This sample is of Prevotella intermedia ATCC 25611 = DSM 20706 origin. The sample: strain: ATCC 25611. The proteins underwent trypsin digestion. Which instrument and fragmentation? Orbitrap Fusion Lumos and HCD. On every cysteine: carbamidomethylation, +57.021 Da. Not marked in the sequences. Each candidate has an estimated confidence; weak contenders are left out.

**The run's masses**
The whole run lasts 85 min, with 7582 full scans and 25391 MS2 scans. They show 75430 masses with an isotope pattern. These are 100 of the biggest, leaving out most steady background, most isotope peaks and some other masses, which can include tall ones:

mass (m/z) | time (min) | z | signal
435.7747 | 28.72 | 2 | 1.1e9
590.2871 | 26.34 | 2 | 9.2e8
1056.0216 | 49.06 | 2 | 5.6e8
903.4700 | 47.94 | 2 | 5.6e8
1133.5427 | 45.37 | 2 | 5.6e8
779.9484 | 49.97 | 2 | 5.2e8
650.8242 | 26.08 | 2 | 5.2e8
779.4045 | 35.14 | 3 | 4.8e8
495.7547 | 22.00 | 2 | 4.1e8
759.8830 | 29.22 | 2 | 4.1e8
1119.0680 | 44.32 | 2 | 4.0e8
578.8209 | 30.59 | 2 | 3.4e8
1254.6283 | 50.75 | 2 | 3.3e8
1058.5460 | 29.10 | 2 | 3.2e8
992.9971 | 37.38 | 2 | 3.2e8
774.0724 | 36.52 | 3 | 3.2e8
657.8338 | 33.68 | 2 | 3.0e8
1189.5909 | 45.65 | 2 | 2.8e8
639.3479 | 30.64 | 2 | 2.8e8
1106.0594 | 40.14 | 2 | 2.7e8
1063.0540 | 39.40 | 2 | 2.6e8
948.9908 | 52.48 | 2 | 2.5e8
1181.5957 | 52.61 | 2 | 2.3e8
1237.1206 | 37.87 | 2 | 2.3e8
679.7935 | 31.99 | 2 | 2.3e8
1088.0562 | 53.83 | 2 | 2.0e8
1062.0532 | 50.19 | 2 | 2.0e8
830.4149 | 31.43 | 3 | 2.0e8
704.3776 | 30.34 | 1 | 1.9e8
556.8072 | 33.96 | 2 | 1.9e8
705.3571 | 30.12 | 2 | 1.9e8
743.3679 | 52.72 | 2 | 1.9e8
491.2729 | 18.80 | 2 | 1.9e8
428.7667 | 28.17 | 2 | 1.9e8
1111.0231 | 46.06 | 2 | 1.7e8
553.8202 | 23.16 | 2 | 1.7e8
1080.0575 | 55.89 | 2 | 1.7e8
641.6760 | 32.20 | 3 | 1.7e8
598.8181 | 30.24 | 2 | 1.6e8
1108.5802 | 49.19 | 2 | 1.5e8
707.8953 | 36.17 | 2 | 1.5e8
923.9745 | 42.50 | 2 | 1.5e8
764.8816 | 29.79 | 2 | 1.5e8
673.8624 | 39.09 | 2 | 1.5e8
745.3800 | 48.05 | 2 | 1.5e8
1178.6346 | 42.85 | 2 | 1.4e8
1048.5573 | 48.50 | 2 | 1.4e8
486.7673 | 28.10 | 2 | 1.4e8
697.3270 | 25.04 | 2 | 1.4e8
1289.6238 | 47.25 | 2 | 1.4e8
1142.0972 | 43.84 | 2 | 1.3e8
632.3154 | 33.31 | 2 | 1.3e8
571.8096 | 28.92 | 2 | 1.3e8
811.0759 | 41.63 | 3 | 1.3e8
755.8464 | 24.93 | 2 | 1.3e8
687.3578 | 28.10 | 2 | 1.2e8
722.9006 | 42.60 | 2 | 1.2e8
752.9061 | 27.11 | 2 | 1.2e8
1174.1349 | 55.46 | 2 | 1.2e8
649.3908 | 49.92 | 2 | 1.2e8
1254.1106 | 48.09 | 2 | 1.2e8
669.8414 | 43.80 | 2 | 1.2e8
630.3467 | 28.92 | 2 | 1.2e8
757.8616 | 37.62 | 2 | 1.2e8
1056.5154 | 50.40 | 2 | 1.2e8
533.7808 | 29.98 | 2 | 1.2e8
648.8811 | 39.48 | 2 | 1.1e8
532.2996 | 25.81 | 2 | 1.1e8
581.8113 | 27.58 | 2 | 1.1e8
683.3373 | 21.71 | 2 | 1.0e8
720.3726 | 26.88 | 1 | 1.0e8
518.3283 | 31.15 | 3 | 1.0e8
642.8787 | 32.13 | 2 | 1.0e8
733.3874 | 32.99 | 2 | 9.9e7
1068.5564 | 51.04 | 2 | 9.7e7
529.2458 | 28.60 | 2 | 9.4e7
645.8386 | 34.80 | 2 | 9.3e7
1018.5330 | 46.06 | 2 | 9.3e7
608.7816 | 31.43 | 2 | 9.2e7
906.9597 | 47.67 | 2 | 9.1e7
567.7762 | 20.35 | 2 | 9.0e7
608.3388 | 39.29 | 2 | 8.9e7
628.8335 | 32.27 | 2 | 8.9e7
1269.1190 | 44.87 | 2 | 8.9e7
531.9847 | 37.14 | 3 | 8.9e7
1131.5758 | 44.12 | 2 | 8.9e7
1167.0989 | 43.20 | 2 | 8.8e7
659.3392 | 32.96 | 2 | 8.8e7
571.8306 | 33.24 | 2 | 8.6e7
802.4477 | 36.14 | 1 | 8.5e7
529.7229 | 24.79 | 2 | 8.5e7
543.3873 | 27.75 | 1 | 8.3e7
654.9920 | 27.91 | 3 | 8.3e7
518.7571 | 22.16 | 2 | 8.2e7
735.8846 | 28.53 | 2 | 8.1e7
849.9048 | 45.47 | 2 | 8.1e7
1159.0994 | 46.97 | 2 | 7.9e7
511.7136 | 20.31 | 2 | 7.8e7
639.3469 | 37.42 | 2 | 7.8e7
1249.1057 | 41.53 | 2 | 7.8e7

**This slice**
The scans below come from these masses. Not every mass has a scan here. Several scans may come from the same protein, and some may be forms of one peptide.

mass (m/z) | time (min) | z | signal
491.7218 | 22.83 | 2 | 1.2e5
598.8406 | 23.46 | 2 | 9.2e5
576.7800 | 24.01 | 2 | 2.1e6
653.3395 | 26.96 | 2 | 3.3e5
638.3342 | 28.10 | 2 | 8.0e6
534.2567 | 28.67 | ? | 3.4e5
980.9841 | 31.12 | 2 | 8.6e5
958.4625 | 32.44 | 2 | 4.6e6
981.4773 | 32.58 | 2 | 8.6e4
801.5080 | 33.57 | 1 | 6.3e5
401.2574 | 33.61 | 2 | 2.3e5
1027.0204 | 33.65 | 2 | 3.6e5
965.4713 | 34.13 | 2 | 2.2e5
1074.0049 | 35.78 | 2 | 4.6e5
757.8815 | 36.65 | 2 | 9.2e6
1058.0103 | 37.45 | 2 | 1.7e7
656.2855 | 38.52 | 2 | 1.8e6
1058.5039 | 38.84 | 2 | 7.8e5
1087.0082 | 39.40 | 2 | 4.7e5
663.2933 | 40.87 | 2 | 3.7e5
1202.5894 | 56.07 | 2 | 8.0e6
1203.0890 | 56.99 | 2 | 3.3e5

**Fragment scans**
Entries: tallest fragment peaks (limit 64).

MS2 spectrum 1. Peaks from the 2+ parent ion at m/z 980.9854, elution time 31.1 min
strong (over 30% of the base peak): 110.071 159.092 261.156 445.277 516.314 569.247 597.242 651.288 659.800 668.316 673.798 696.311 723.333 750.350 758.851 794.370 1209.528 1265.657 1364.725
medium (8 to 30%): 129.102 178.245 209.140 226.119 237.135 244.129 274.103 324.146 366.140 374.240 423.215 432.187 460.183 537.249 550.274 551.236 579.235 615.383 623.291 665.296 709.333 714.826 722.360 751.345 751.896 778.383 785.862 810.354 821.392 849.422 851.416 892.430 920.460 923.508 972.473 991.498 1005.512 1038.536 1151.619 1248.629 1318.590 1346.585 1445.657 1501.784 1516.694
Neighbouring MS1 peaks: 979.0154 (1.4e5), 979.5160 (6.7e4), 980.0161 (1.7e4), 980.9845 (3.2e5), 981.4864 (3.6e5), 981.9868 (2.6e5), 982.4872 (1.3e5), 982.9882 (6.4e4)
Explained peaks: 261.16 [y2 +NK], 374.24 [y3 +I], 445.28 [y4 +A], 516.31 [y5 +A], 615.38 [y6 +V], 923.51 [y9 +NGH], 1038.54 [y10 +D], 1151.62 [y11 +L], 1265.66 [y12 +N], 1364.73 [y13 +V], 1501.78 [y14 +H], 274.10 [b3 +GTD], 460.18 [b4 +W], 597.24 [b5 +H], 696.31 [b6 +V], 810.35 [b7 +N], 1209.53 [b11], 1346.59 [b12 +H], 673.80 [b12 2+], 1445.66 [b13 +V], 723.33 [b13 2+], 1516.69 [b14 +A], 758.85 [b14 2+], 794.37 [b15 2+ +A], 129.10 [y1-H2O], 244.13 [y2-NH3], 1248.63 [y12-NH3], 579.24 [b5-H2O], 785.86 [b15-NH3 2+], 432.19 [a4], 569.25 [a5], 668.32 [a6], 1318.59 [a12], 972.47 [p-NH3 2+], 209.14 [int. HV-CO], 237.14 [int. HV], 324.15 [int. WH], 423.22 [int. WHV], 110.07 [imm. H], 159.09 [imm. W]
Best hit: GTDWHVNLDNGHVAAINK
How sure: confident, 99%
Other contenders: none found

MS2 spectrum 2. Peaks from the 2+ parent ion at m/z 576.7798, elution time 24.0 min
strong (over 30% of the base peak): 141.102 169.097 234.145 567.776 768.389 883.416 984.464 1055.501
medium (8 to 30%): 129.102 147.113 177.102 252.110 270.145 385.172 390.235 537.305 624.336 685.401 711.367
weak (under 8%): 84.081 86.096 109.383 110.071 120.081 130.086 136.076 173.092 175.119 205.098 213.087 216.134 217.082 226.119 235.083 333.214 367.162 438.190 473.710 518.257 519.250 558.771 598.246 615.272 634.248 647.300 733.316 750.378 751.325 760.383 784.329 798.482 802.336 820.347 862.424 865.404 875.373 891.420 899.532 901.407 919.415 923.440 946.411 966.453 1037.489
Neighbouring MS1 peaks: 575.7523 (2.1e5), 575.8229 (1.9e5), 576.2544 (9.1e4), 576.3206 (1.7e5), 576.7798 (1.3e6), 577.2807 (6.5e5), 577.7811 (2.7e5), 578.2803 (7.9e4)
Explained peaks: 147.11 [y1 +K], 234.15 [y2 +S], 333.21 [y3 +V], 390.24 [y4 +G], 537.31 [y5 +F], 624.34 [y6 +S], 711.37 [y7 +S], 768.39 [y8 +G], 883.42 [y9 +D], 984.46 [y10 +T], 1055.50 [y11 +A], 169.10 [b2 +PA], 270.15 [b3 +T], 385.17 [b4 +D], 820.35 [b9], 919.42 [b10 +V], 129.10 [y1-H2O], 130.09 [y1-NH3], 216.13 [y2-H2O], 750.38 [y8-H2O], 865.40 [y9-H2O], 966.45 [y10-H2O], 1037.49 [y11-H2O], 519.25 [y11-H2O 2+], 367.16 [b4-H2O], 598.25 [b7-H2O], 802.34 [b9-H2O], 901.41 [b10-H2O], 141.10 [a2], 891.42 [a10], 567.78 [p-H2O 2+], 173.09 [int. AT], 177.10 [int. FG-CO], 205.10 [int. FG], 217.08 [int. TD], 84.08 [imm. K-NH3], 120.08 [imm. F]
Best hit: PATDGSSFGVSK
How sure: confident, 99%
Other contenders: none found

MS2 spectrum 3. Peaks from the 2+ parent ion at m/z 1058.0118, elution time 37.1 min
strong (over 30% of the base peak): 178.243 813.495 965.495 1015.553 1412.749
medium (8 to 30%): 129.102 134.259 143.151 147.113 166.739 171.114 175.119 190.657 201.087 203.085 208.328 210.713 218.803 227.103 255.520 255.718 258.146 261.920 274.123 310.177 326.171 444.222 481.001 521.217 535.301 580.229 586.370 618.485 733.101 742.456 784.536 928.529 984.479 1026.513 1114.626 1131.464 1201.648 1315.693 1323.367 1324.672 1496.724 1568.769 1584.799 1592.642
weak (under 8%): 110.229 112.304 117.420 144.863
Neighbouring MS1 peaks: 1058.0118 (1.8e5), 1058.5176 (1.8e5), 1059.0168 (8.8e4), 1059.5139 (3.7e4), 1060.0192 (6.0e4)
Explained peaks: 175.12 [y1 +R], 586.37 [y6], 742.46 [y8 +GV], 813.50 [y9 +A], 928.53 [y10 +D], 1015.55 [y11 +S], 1114.63 [y12 +V], 1201.65 [y13 +S], 1315.69 [y14 +N], 1412.75 [y15 +P], 203.09 [b2 +AM], 274.12 [b3 +A]
Best hit: AMAEEGNPNSVSDAGVGVLAAR
How sure: confident, 99%
Other contenders: none found

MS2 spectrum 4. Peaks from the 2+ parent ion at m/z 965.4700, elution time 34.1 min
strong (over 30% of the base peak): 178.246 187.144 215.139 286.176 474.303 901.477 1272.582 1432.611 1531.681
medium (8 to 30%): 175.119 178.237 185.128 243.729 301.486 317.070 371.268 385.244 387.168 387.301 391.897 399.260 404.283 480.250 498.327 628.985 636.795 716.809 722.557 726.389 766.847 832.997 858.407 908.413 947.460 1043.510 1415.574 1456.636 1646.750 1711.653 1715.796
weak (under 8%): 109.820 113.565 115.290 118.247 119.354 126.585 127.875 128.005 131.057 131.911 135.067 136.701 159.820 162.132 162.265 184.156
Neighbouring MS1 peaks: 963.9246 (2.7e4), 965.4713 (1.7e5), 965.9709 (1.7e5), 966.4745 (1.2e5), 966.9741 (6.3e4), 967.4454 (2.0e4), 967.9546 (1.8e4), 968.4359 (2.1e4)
Explained peaks: 175.12 [y1 +R], 474.30 [y4 +VSL], 726.39 [y6 +HD], 1043.51 [y9 +SSE[+14.0157]], 1272.58 [y12 +GGD], 636.80 [y12 2+], 1432.61 [y13 +C], 716.81 [y13 2+], 1531.68 [y14 +V], 1715.80 [y16 +AI], 858.41 [y16 2+], 215.14 [b2 +TI], 286.18 [b3 +A], 399.26 [b4 +I], 498.33 [b5 +V], 1456.64 [b14], 1415.57 [y13-NH3], 187.14 [a2], 371.27 [a4], 185.13 [int. IA]
Best hit: TIAIVCGGDSSE[+14.0157]HDVSLR
How sure: fairly confident, 85%
Other contenders: none found

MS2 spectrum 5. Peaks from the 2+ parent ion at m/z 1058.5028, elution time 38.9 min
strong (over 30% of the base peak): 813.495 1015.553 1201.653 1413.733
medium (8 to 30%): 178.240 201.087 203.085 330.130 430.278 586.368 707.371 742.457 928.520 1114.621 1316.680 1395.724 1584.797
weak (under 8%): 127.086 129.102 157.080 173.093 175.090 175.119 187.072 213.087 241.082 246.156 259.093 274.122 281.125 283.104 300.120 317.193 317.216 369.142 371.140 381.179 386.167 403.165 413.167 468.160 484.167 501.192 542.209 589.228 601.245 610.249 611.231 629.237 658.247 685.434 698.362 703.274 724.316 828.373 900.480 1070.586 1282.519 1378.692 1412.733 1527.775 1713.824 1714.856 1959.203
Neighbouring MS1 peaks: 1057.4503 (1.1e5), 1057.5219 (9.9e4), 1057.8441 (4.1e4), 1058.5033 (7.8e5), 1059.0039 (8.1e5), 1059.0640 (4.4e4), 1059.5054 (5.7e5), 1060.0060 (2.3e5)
Against scan 3, the neutral mass is about 0.98 Da heavier. Recurring here: that scan's y1, y6, y8, y9, y10, y11, y12 and y13. Moved by the same mass: that scan's y14 to 1316.68, y15 to 1413.73.
Explained peaks: 175.12 [y1 +R], 246.16 [y2 +A], 317.19 [y3 +A], 430.28 [y4 +L], 586.37 [y6 +GV], 685.43 [y7 +V], 742.46 [y8 +G], 813.50 [y9 +A], 928.52 [y10 +D], 1015.55 [y11 +S], 1114.62 [y12 +V], 1201.65 [y13 +S], 1316.68 [y14 +N[+0.9840]], 1413.73 [y15 +P], 707.37 [y15 2+], 1527.78 [y16 +N], 1584.80 [y17 +G], 203.09 [b2 +AM], 274.12 [b3 +A], 403.17 [b4 +E], 589.23 [b6 +EG], 703.27 [b7 +N], 1395.72 [y15-H2O], 698.36 [y15-H2O 2+], 175.09 [a2], 173.09 [int. AE-CO], 187.07 [int. EG], 201.09 [int. AE], 213.09 [int. PN[+0.9840]], 241.08 [int. EE-H2O], 259.09 [int. EE], 300.12 [int. PN[+0.9840]S], 330.13 [int. AEE], 601.25 [int. PN[+0.9840]SVSD]
Best hit: AMAEEGNPN[+0.9840]SVSDAGVGVLAAR
How sure: confident, 99%
Other contenders: none found

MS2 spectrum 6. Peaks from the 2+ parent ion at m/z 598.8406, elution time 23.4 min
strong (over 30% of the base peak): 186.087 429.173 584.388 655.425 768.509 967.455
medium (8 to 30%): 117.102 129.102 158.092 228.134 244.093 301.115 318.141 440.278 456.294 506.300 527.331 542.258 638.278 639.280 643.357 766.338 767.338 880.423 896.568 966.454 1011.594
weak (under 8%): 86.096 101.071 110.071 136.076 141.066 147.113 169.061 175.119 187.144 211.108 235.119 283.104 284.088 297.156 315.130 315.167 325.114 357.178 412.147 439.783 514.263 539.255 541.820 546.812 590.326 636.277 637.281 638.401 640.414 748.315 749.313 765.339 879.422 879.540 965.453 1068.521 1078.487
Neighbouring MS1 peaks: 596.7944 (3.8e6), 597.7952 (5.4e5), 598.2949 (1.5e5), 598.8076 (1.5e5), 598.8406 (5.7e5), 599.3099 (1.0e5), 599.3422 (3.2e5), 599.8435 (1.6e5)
Explained peaks: 147.11 [y1 +K], 584.39 [y5], 655.43 [y6 +A], 768.51 [y7 +I], 896.57 [y8 +Q], 1011.59 [y9 +D], 506.30 [y9 2+], 541.82 [y10 2+ +A], 186.09 [b2 +NA], 301.12 [b3 +D], 429.17 [b4 +Q], 542.26 [b5 +I], 129.10 [y1-H2O], 638.40 [y6-NH3], 879.54 [y8-NH3], 440.28 [y8-NH3 2+], 169.06 [b2-NH3], 283.10 [b3-H2O], 284.09 [b3-NH3], 412.15 [b4-NH3], 158.09 [a2], 514.26 [a5], 590.33 [p-NH3 2+], 244.09 [int. DQ], 315.13 [int. ADQ], 357.18 [int. DQI], 86.10 [imm. L/I], 101.07 [imm. Q]
Best hit: NADQIAPALRK
How sure: confident, 99%
Other contenders: none found

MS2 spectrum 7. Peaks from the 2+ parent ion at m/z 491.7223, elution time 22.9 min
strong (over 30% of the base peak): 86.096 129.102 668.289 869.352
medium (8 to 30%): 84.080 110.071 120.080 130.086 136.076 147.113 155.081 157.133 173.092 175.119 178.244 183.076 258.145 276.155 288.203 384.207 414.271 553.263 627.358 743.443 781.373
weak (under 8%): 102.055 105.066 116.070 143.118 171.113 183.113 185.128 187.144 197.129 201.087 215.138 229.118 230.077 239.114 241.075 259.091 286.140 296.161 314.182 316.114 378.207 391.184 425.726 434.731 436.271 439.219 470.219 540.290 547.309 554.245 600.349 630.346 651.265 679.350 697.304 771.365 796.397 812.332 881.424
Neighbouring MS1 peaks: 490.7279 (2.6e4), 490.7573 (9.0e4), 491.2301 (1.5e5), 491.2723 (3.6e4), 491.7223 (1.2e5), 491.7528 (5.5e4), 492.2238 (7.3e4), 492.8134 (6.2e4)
Explained peaks: 147.11 [y1 +K], 276.16 [y2 +E], 697.30 [y5 +EYE], 812.33 [y6 +D], 869.35 [y7 +G], 171.11 [b2 +IG], 286.14 [b3 +D], 129.10 [y1-H2O], 130.09 [y1-NH3], 143.12 [a2], 258.15 [a3], 84.08 [imm. K-NH3], 86.10 [imm. L/I], 102.06 [imm. E], 136.08 [imm. Y]
Best hit: IGDEYEEK
How sure: confident, 98%
Other contenders: none found

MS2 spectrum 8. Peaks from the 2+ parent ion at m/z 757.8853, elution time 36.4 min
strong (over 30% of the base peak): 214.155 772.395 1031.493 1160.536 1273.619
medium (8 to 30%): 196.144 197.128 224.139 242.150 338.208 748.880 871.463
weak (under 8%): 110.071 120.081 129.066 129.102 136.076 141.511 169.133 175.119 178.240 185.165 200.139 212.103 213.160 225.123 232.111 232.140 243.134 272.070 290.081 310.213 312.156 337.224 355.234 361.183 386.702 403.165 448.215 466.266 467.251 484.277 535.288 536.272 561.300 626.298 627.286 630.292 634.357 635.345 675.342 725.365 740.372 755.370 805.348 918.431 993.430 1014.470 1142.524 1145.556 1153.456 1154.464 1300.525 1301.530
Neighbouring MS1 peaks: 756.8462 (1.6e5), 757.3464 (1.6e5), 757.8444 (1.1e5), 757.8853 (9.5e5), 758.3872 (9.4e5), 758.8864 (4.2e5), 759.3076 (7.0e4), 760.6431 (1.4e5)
Explained peaks: 175.12 [y1 +R], 232.14 [y2 +G], 361.18 [y3 +E], 448.22 [y4 +S], 561.30 [y5 +I], 675.34 [y6 +N], 772.40 [y7 +P], 386.70 [y7 2+], 871.46 [y8 +V], 1031.49 [y9 +C], 1160.54 [y10 +E], 1273.62 [y11 +I], 242.15 [b2 +QI], 355.23 [b3 +I], 484.28 [b4 +E], 755.37 [y7-NH3], 1014.47 [y9-NH3], 1142.52 [y10-H2O], 224.14 [b2-H2O], 225.12 [b2-NH3], 337.22 [b3-H2O], 338.21 [b3-NH3], 466.27 [b4-H2O], 467.25 [b4-NH3], 626.30 [b5-H2O], 627.29 [b5-NH3], 725.37 [b6-H2O], 214.16 [a2], 748.88 [p-H2O 2+], 169.13 [int. VP-CO], 197.13 [int. VP], 212.10 [int. PN], 243.13 [int. IE], 272.07 [int. EC-H2O], 290.08 [int. EC], 403.17 [int. IEC]
Best hit: QIIECVPNISEGR
How sure: confident, 99%
Other contenders: none found

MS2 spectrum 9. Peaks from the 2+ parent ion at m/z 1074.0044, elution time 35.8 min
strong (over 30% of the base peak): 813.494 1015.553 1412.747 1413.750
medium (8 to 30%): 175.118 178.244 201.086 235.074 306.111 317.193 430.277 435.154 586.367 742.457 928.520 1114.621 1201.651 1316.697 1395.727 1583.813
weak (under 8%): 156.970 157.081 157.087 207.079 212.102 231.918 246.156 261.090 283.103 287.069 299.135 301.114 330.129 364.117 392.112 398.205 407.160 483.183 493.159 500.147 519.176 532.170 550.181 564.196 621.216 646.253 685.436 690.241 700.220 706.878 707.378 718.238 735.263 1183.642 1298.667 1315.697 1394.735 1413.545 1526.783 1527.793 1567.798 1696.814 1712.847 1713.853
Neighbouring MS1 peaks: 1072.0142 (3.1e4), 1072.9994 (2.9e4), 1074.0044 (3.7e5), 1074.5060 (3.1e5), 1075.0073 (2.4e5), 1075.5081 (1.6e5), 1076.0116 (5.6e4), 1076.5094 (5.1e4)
Relative to scan 3, this peptide measures about 31.99 Da heavier. The peaks in common include that scan's y8, y9, y10, y11, y12, y13, y14 and y15. Shifted by that mass: that scan's b2 to 235.07, b3 to 306.11.
Explained peaks: 175.12 [y1 +R], 246.16 [y2 +A], 317.19 [y3 +A], 430.28 [y4 +L], 586.37 [y6 +GV], 685.44 [y7 +V], 742.46 [y8 +G], 813.49 [y9 +A], 928.52 [y10 +D], 1015.55 [y11 +S], 1114.62 [y12 +V], 1201.65 [y13 +S], 1315.70 [y14 +N], 1412.75 [y15 +P], 706.88 [y15 2+], 1526.78 [y16 +N], 1583.81 [y17 +G], 1712.85 [y18 +E], 235.07 [b2 +AM[+31.9898]], 306.11 [b3 +A], 435.15 [b4 +E], 564.20 [b5 +E], 621.22 [b6 +G], 735.26 [b7 +N], 1183.64 [y13-H2O], 1298.67 [y14-NH3], 1394.74 [y15-H2O], 1395.73 [y15-NH3], 718.24 [b7-NH3], 207.08 [a2], 407.16 [a4], 201.09 [int. AE], 212.10 [int. NP], 283.10 [int. EGN-H2O], 299.14 [int. PNS], 301.11 [int. EGN], 330.13 [int. AEE], 364.12 [int. M[+31.9898]AE], 398.21 [int. PNSV], 493.16 [int. M[+31.9898]AEE], 1316.70 [y14 isotope], 1413.75 [y15 isotope], 1527.79 [y16 isotope], 1713.85 [y18 isotope]
Best hit: AM[+31.9898]AEEGNPNSVSDAGVGVLAAR
How sure: fairly confident, 85%
Other contenders: none found

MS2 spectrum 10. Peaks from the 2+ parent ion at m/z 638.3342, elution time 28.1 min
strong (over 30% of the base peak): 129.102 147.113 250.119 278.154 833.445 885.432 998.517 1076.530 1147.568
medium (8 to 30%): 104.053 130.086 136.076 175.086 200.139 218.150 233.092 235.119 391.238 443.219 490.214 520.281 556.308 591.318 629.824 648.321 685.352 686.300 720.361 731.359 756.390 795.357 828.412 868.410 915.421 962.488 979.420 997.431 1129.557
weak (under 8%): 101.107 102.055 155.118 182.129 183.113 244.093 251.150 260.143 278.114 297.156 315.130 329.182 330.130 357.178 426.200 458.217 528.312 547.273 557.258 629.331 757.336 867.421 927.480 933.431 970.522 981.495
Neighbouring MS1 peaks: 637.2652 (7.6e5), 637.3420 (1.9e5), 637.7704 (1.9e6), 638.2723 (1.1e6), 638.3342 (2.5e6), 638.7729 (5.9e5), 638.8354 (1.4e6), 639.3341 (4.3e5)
Explained peaks: 147.11 [y1 +K], 278.15 [y2 +M], 391.24 [y3 +I], 520.28 [y4 +E], 591.32 [y5 +A], 720.36 [y6 +E], 833.45 [y7 +L], 962.49 [y8 +E], 1076.53 [y9 +N], 1147.57 [y10 +A], 200.14 [b2 +KA], 556.31 [b5 +NEL], 685.35 [b6 +E], 756.39 [b7 +A], 885.43 [b8 +E], 998.52 [b9 +I], 1129.56 [b10 +M], 129.10 [y1-H2O], 130.09 [y1-NH3], 260.14 [y2-H2O], 182.13 [b2-H2O], 183.11 [b2-NH3], 297.16 [b3-NH3], 426.20 [b4-NH3], 867.42 [b8-H2O], 868.41 [b8-NH3], 981.50 [b9-NH3], 101.11 [a1], 528.31 [a5], 970.52 [a9], 629.33 [p-H2O 2+], 629.82 [p-NH3 2+], 244.09 [int. NE], 315.13 [int. ANE], 330.13 [int. EAE], 357.18 [int. NEL], 102.06 [imm. E], 104.05 [imm. M]
Best hit: KANELEAEIMK
How sure: confident, 99%
Other contenders: none found

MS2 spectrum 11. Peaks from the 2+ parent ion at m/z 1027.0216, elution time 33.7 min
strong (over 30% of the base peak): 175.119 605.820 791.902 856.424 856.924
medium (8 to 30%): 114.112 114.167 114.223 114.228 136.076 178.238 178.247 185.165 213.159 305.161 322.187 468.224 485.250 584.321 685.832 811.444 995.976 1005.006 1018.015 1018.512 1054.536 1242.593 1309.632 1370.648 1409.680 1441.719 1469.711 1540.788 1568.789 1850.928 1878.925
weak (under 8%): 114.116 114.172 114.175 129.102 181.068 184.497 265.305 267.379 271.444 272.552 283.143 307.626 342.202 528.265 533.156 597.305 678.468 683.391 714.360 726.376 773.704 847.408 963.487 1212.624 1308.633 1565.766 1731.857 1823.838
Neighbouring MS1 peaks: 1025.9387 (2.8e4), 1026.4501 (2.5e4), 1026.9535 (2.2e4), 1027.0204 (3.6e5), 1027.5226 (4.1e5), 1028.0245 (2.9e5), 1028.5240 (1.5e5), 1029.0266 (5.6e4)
Explained peaks: 175.12 [y1 +R], 322.19 [y2 +F], 485.25 [y3 +Y], 584.32 [y4 +V], 683.39 [y5 +V], 811.44 [y6 +Q], 1054.54 [y8 +NE], 605.82 [y9 2+ +R], 791.90 [y13 2+], 856.42 [y14 2+ +E], 213.16 [b2 +IV], 342.20 [b3 +E], 528.27 [b5 +EG], 1242.59 [b11], 1370.65 [b12 +Q], 685.83 [b12 2+], 1469.71 [b13 +V], 1568.79 [b14 +V], 1731.86 [b15 +Y], 1878.93 [b16 +F], 305.16 [y2-NH3], 468.22 [y3-NH3], 597.31 [y9-NH3 2+], 1308.63 [y10-NH3], 1409.68 [y11-NH3], 1565.77 [y13-NH3], 1823.84 [y15-NH3], 185.17 [a2], 1441.72 [a13], 1540.79 [a14], 1850.93 [a16], 1018.02 [p-H2O 2+], 1018.51 [p-NH3 2+], 136.08 [imm. Y], 856.92 [y14 2+ isotope], 1309.63 [y10-NH3 isotope]
Best hit: IVEEGVTDRNEQVVYFR
How sure: confident, 99%
Other contenders: none found

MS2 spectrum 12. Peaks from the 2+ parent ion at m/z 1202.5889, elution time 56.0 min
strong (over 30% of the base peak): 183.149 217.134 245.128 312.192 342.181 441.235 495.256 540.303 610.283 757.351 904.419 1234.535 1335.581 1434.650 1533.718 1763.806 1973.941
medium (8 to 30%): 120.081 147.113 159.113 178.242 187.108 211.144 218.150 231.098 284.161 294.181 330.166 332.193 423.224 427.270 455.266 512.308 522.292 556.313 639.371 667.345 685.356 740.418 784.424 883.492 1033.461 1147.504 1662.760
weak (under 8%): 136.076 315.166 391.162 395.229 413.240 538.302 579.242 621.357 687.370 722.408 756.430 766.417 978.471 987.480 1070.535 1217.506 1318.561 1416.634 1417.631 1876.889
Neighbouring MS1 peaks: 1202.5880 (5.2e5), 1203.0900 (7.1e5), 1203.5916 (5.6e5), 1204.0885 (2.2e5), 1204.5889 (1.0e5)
Explained peaks: 147.11 [y1 +K], 218.15 [y2 +A], 332.19 [y3 +N], 495.26 [y4 +Y], 610.28 [y5 +D], 757.35 [y6 +F], 904.42 [y7 +F], 1033.46 [y8 +E], 1147.50 [y9 +N], 1234.54 [y10 +S], 1335.58 [y11 +T], 1434.65 [y12 +V], 1533.72 [y13 +V], 1662.76 [y14 +E], 1763.81 [y15 +T], 1876.89 [y16 +I], 1973.94 [y17 +P], 987.48 [y17 2+], 187.11 [b2 +SV], 284.16 [b3 +P], 315.17 [y3-NH3], 1217.51 [y10-NH3], 1318.56 [y11-NH3], 1416.63 [y12-H2O], 1417.63 [y12-NH3], 978.47 [y17-H2O 2+], 159.11 [a2], 183.15 [int. PI-CO], 211.14 [int. PI], 217.13 [int. PF-CO], 231.10 [int. TE], 245.13 [int. PF], 294.18 [int. PIT-H2O], 312.19 [int. PIT], 330.17 [int. TEV], 342.18 [int. PFP], 391.16 [int. NEF], 441.24 [int. PITE], 455.27 [int. PFPI], 540.30 [int. PITEV], 556.31 [int. PFPIT], 639.37 [int. PITEVV], 685.36 [int. PFPITE], 120.08 [imm. F], 136.08 [imm. Y]
Best hit: SVPFPITEVVTSNEFFDYNAK
How sure: confident, 99%
Other contenders: none found

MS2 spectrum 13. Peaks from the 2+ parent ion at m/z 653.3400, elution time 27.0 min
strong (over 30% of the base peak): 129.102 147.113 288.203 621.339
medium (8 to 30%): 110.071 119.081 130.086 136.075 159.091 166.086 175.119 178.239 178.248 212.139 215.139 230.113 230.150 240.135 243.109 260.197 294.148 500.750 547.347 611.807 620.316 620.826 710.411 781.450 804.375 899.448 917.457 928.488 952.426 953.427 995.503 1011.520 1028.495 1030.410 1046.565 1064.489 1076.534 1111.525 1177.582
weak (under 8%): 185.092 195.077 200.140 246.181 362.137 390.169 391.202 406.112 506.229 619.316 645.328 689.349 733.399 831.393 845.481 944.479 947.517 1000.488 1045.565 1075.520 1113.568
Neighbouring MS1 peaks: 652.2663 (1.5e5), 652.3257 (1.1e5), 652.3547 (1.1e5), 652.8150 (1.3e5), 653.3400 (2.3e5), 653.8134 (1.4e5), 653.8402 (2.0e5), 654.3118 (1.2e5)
Relative to scan 10, the neutral mass is about 30.01 Da heavier. Shared peaks include scan 10's b2 and y1. Shifted by that mass: scan 10's y10 to 1177.58.
Explained peaks: 147.11 [y1 +K], 294.15 [y2 +M[+15.9949]], 1177.58 [y10], 200.14 [b2 +KA], 899.45 [b8], 129.10 [y1-H2O], 130.09 [y1-NH3], 230.15 [y2-CH4SO], 995.50 [b9-NH3], 621.34 [p-CH4SO 2+]
Best hit: KANELEAE[+14.0157]IM[+15.9949]K
How sure: tentative, 55%
Other contenders: KANE[+14.0157]LEAEIM[+15.9949]K [doubtful, 20%]; KANELE[+14.0157]AEIM[+15.9949]K [doubtful, 10%]
Same sequence; the site is what is uncertain.

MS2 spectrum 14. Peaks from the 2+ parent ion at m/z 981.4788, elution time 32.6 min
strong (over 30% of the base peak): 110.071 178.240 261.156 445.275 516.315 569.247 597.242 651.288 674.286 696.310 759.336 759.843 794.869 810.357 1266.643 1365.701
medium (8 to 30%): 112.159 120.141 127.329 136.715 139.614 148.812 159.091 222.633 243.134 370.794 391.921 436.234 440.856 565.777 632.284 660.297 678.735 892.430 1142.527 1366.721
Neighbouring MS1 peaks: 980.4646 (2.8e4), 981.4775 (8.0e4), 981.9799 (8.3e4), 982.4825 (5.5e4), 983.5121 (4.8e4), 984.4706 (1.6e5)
Relative to scan 1, the neutral mass is about 0.99 Da heavier. The peaks in common include scan 1's b5, b6, b7, y2, y4 and y5. Moved by the same mass, divided by the ion's charge: that scan's b12 2+ to 674.29, b14 2+ to 759.34, b15 2+ to 794.87, y12 to 1266.64, y13 to 1365.70.
Explained peaks: 261.16 [y2 +NK], 445.28 [y4 +AI], 516.32 [y5 +A], 1266.64 [y12], 1365.70 [y13 +V], 597.24 [b5], 696.31 [b6 +V], 810.36 [b7 +N], 674.29 [b12 2+], 759.34 [b14 2+ +VA], 794.87 [b15 2+ +A], 569.25 [a5], 110.07 [imm. H], 159.09 [imm. W], 759.84 [b14 2+ isotope]
Best hit: GTDWHVNLDN[+0.9840]GHVAAINK
How sure: leaning, 80%
Other contenders: none found

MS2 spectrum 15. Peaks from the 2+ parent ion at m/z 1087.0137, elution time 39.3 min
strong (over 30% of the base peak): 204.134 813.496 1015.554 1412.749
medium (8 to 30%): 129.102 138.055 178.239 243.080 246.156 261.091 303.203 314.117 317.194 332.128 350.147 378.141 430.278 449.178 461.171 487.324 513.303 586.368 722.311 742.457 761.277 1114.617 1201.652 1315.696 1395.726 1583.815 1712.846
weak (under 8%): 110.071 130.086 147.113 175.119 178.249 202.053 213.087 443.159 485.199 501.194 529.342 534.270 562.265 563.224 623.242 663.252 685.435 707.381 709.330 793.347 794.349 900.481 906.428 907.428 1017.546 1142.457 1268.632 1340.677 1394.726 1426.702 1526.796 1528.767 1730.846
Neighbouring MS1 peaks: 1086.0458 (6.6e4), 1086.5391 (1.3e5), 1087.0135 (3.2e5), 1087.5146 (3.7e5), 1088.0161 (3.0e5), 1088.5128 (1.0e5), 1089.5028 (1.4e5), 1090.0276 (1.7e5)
Compared with scan 3, the neutral mass is about 58.00 Da heavier. Shared peaks include scan 3's y6, y8, y9, y11, y12, y13, y14 and y15. Moved by the same mass: scan 3's b2 to 261.09, b3 to 332.13.
Explained peaks: 175.12 [y1 +R], 246.16 [y2 +A], 317.19 [y3 +A], 430.28 [y4 +L], 529.34 [y5 +V], 586.37 [y6 +G], 685.44 [y7 +V], 742.46 [y8 +G], 813.50 [y9 +A], 1015.55 [y11 +SD], 1114.62 [y12 +V], 1201.65 [y13 +S], 1315.70 [y14 +N], 1412.75 [y15 +P], 1526.80 [y16 +N], 1583.82 [y17 +G], 1712.85 [y18 +E], 261.09 [b2 +[+42.0106]-AM[+15.9949]], 332.13 [b3 +A], 461.17 [b4 +E], 761.28 [b7 +EGN], 1395.73 [y15-NH3], 243.08 [b2-H2O], 314.12 [b3-H2O], 443.16 [b4-H2O]
Best hit: [+42.0106]-AM[+15.9949]AEEGNPNSVSDAGVGVLAAR
How sure: fairly confident, 85%
Other contenders: none found

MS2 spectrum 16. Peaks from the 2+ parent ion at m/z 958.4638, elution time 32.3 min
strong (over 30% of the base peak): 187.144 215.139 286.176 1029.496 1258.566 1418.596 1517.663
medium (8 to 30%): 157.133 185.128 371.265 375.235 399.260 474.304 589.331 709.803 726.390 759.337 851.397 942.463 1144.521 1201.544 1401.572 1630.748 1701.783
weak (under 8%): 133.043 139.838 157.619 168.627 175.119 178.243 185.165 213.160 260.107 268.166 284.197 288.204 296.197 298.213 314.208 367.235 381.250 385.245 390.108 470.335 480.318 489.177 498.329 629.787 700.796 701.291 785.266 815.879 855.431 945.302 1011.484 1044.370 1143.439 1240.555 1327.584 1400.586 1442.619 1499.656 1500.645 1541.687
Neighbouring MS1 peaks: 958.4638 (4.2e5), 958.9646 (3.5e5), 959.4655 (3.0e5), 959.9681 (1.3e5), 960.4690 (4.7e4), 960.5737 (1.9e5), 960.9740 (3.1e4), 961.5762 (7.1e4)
Compared with scan 4, this peptide measures about 14.01 Da lighter. Recurring here: that scan's b2, b3, b4, b5, y1, y4 and y6. Shifted by that mass, divided by the ion's charge: scan 4's b14 to 1442.62, y9 to 1029.50, y12 to 1258.57, y12 2+ to 629.79, y13 to 1418.60.
Explained peaks: 175.12 [y1 +R], 288.20 [y2 +L], 375.24 [y3 +S], 474.30 [y4 +V], 589.33 [y5 +D], 726.39 [y6 +H], 855.43 [y7 +E], 942.46 [y8 +S], 1029.50 [y9 +S], 1144.52 [y10 +D], 1201.54 [y11 +G], 1258.57 [y12 +G], 629.79 [y12 2+], 1418.60 [y13 +C], 709.80 [y13 2+], 1517.66 [y14 +V], 759.34 [y14 2+], 1630.75 [y15 +I], 815.88 [y15 2+], 1701.78 [y16 +A], 851.40 [y16 2+], 215.14 [b2 +TI], 286.18 [b3 +A], 399.26 [b4 +I], 498.33 [b5 +V], 1327.58 [b13], 1442.62 [b14 +D], 1541.69 [b15 +V], 1011.48 [y9-H2O], 1240.56 [y12-H2O], 1400.59 [y13-H2O], 1401.57 [y13-NH3], 700.80 [y13-H2O 2+], 701.29 [y13-NH3 2+], 1499.66 [y14-H2O], 1500.65 [y14-NH3], 268.17 [b3-H2O], 381.25 [b4-H2O], 480.32 [b5-H2O], 187.14 [a2], 371.27 [a4], 470.34 [a5], 157.13 [int. IA-CO], 185.13 [int. IA], 185.17 [int. IV-CO], 213.16 [int. IV], 260.11 [int. VC], 284.20 [int. AIV], 298.21 [int. IAI], 390.11 [int. CGGD], 133.04 [imm. C(cam)]
Best hit: TIAIVCGGDSSEHDVSLR
How sure: confident, 99%
Other contenders: none found

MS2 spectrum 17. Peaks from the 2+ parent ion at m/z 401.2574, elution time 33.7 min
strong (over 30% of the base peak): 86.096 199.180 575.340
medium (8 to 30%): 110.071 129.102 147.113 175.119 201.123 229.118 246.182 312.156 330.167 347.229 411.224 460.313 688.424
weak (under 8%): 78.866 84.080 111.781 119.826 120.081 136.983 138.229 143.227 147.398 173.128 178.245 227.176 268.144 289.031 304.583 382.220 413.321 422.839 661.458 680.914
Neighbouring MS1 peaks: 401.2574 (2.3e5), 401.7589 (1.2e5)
Explained peaks: 147.11 [y1 +K], 246.18 [y2 +V], 347.23 [y3 +T], 460.31 [y4 +L], 575.34 [y5 +D], 688.42 [y6 +I], 227.18 [b2 +LI], 129.10 [y1-H2O], 199.18 [a2], 173.13 [int. TV-CO], 201.12 [int. TV], 229.12 [int. ID], 312.16 [int. DLT-H2O], 330.17 [int. DLT], 84.08 [imm. K-NH3], 86.10 [imm. L/I]
Best hit: LIDLTVK
How sure: confident, 99%
Other contenders: none found

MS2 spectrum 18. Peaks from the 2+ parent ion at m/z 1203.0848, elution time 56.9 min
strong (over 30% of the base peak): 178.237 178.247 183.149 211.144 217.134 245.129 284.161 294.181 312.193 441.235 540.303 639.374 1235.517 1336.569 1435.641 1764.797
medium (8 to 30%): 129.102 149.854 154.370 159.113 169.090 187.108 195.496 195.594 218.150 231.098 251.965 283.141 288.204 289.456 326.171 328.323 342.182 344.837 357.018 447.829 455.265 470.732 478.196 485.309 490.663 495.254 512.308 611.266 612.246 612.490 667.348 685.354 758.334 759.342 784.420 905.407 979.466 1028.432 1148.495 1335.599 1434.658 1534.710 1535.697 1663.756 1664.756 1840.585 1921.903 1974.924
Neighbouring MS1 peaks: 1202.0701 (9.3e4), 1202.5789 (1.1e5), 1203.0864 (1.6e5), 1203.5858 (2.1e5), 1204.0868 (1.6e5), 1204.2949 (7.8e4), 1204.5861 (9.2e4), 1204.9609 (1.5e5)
Relative to scan 12, this peptide measures about 0.99 Da heavier. The peaks in common include that scan's b2, b3 and y2. Moved by the same mass: scan 12's y5 to 611.27, y6 to 758.33, y7 to 905.41, y9 to 1148.50, y10 to 1235.52.
Explained peaks: 218.15 [y2 +AK], 611.27 [y5 +DYN[+0.9840]], 758.33 [y6 +F], 905.41 [y7 +F], 1148.50 [y9 +NE], 1235.52 [y10 +S], 1336.57 [y11 +T], 1435.64 [y12 +V], 1534.71 [y13 +V], 1663.76 [y14 +E], 1764.80 [y15 +T], 1974.92 [y17 +PI], 187.11 [b2 +SV], 284.16 [b3 +P], 129.10 [y1-H2O], 759.34 [y13-NH3 2+], 979.47 [y17-NH3 2+], 159.11 [a2], 294.18 [int. PIT-H2O], 312.19 [int. PIT], 342.18 [int. PFP], 441.24 [int. PITE], 455.27 [int. PFPI], 478.20 [int. SNEF], 540.30 [int. PITEV], 639.37 [int. PITEVV], 685.35 [int. PFPITE], 1664.76 [y14 isotope]
Best hit: SVPFPITEVVTSNEFFDYN[+0.9840]AK
How sure: tentative, 50%
Other contenders: none found

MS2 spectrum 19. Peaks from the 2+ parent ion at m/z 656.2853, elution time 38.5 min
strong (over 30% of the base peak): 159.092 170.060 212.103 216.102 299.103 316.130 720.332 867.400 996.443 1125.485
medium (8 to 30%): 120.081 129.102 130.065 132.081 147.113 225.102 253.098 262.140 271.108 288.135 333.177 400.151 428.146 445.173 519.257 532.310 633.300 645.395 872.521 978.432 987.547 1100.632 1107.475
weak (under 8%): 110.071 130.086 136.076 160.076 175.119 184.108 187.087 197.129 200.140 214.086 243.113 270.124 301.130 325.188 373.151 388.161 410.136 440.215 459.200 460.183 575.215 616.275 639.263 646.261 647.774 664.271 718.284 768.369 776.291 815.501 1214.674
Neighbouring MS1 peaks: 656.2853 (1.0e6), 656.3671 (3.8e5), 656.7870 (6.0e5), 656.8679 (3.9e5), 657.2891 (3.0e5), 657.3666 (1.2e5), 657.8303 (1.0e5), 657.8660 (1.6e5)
Explained peaks: 147.11 [y1 +K], 262.14 [y2 +D], 333.18 [y3 +A], 519.26 [y4 +W], 633.30 [y5 +N], 720.33 [y6 +S], 867.40 [y7 +F], 996.44 [y8 +E], 1125.49 [y9 +E], 316.13 [b2 +WE], 445.17 [b3 +E], 129.10 [y1-H2O], 130.09 [y1-NH3], 616.28 [y5-NH3], 978.43 [y8-H2O], 1107.48 [y9-H2O], 776.29 [b6-NH3], 288.14 [a2], 647.77 [p-NH3 2+], 301.13 [int. NW], 373.15 [int. WAD], 388.16 [int. SNW], 459.20 [int. SNWA], 120.08 [imm. F], 159.09 [imm. W]
Best hit: WEEFSNWADK
How sure: confident, 99%
Other contenders: none found

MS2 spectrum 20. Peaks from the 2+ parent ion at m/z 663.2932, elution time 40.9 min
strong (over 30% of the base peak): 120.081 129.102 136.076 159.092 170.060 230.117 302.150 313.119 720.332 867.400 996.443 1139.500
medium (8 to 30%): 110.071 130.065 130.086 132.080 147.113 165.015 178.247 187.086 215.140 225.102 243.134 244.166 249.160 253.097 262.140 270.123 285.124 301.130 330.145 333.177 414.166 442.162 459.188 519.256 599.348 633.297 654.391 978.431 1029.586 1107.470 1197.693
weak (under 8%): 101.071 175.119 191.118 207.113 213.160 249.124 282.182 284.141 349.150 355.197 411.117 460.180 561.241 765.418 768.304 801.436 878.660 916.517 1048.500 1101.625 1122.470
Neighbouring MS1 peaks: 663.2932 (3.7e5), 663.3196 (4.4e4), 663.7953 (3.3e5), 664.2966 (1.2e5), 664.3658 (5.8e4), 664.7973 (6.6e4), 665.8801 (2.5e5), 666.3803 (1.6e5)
Relative to scan 19, the neutral mass is about 14.02 Da heavier. Recurring here: scan 19's y1, y2, y3, y4, y5, y6, y7 and y8. Shifted by that mass: that scan's b2 to 330.15, b3 to 459.19, y9 to 1139.50.
Explained peaks: 147.11 [y1 +K], 262.14 [y2 +D], 333.18 [y3 +A], 519.26 [y4 +W], 633.30 [y5 +N], 720.33 [y6 +S], 867.40 [y7 +F], 996.44 [y8 +E], 1139.50 [y9 +E[+14.0157]], 330.15 [b2 +WE[+14.0157]], 459.19 [b3 +E], 129.10 [y1-H2O], 130.09 [y1-NH3], 978.43 [y8-H2O], 1122.47 [y9-NH3], 302.15 [a2], 301.13 [int. NW], 349.15 [int. FSN], 120.08 [imm. F], 159.09 [imm. W]
Best hit: WE[+14.0157]EFSNWADK
How sure: fairly confident, 90%
Other contenders: none found

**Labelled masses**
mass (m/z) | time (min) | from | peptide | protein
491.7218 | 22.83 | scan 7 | IGDEYEEK | ddl
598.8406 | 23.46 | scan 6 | NADQIAPALRK | ddl
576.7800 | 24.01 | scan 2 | PATDGSSFGVSK | ddl
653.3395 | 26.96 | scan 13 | KANELEAE[+14.0157]IM[+15.9949]K (site uncertain) | Formimidoyltransferase-cyclodeaminase (A0AAD1F717)
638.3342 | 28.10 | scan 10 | KANELEAEIMK | Formimidoyltransferase-cyclodeaminase (A0AAD1F717)
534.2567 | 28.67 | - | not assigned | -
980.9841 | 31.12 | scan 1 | GTDWHVNLDNGHVAAINK | ddl
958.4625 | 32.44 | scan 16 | TIAIVCGGDSSEHDVSLR | ddl
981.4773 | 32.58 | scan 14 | GTDWHVNLDN[+0.9840]GHVAAINK (uncertain) | ddl, if the peptide is right
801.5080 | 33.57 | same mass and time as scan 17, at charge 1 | LIDLTVK | Formimidoyltransferase-cyclodeaminase (A0AAD1F717)
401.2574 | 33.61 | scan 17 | LIDLTVK | Formimidoyltransferase-cyclodeaminase (A0AAD1F717)
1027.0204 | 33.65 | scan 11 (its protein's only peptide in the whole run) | IVEEGVTDRNEQVVYFR | Deoxyguanosinetriphosphate triphosphohydrolase (A0AAD1F638) (rests on one peptide)
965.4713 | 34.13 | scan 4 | TIAIVCGGDSSE[+14.0157]HDVSLR | ddl
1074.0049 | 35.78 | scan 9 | AM[+31.9898]AEEGNPNSVSDAGVGVLAAR | Formimidoyltransferase-cyclodeaminase (A0AAD1F717)
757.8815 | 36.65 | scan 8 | QIIECVPNISEGR | Formimidoyltransferase-cyclodeaminase (A0AAD1F717)
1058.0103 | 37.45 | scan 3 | AMAEEGNPNSVSDAGVGVLAAR | Formimidoyltransferase-cyclodeaminase (A0AAD1F717)
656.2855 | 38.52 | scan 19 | WEEFSNWADK | Formimidoyltransferase-cyclodeaminase (A0AAD1F717)
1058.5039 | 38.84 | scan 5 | AMAEEGNPN[+0.9840]SVSDAGVGVLAAR | Formimidoyltransferase-cyclodeaminase (A0AAD1F717)
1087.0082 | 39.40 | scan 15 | [+42.0106]-AM[+15.9949]AEEGNPNSVSDAGVGVLAAR | Formimidoyltransferase-cyclodeaminase (A0AAD1F717)
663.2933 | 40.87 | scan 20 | WE[+14.0157]EFSNWADK | Formimidoyltransferase-cyclodeaminase (A0AAD1F717)
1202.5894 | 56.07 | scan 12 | SVPFPITEVVTSNEFFDYNAK | ddl
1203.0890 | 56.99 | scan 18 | SVPFPITEVVTSNEFFDYN[+0.9840]AK (uncertain) | ddl, if the peptide is right

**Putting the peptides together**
- Scans 1, 2, 4, 6, 7, 12 and 16: 6 peptides of D-alanine--D-alanine ligase (ddl, A0AAJ3RSE2). These scans cover residues 7-24, 47-64, 142-149, 163-174, 177-187 and 217-237 of its 331 residues. Scans 14 and 18 may belong here too.
- Scans 3, 5, 8, 9, 10, 13, 15, 17, 19 and 20: 5 peptides of Formimidoyltransferase-cyclodeaminase (PI172_0874, A0AAD1F717). These scans cover residues 16-28, 372-378, 425-434, 504-525 and 561-571 of its 577 residues.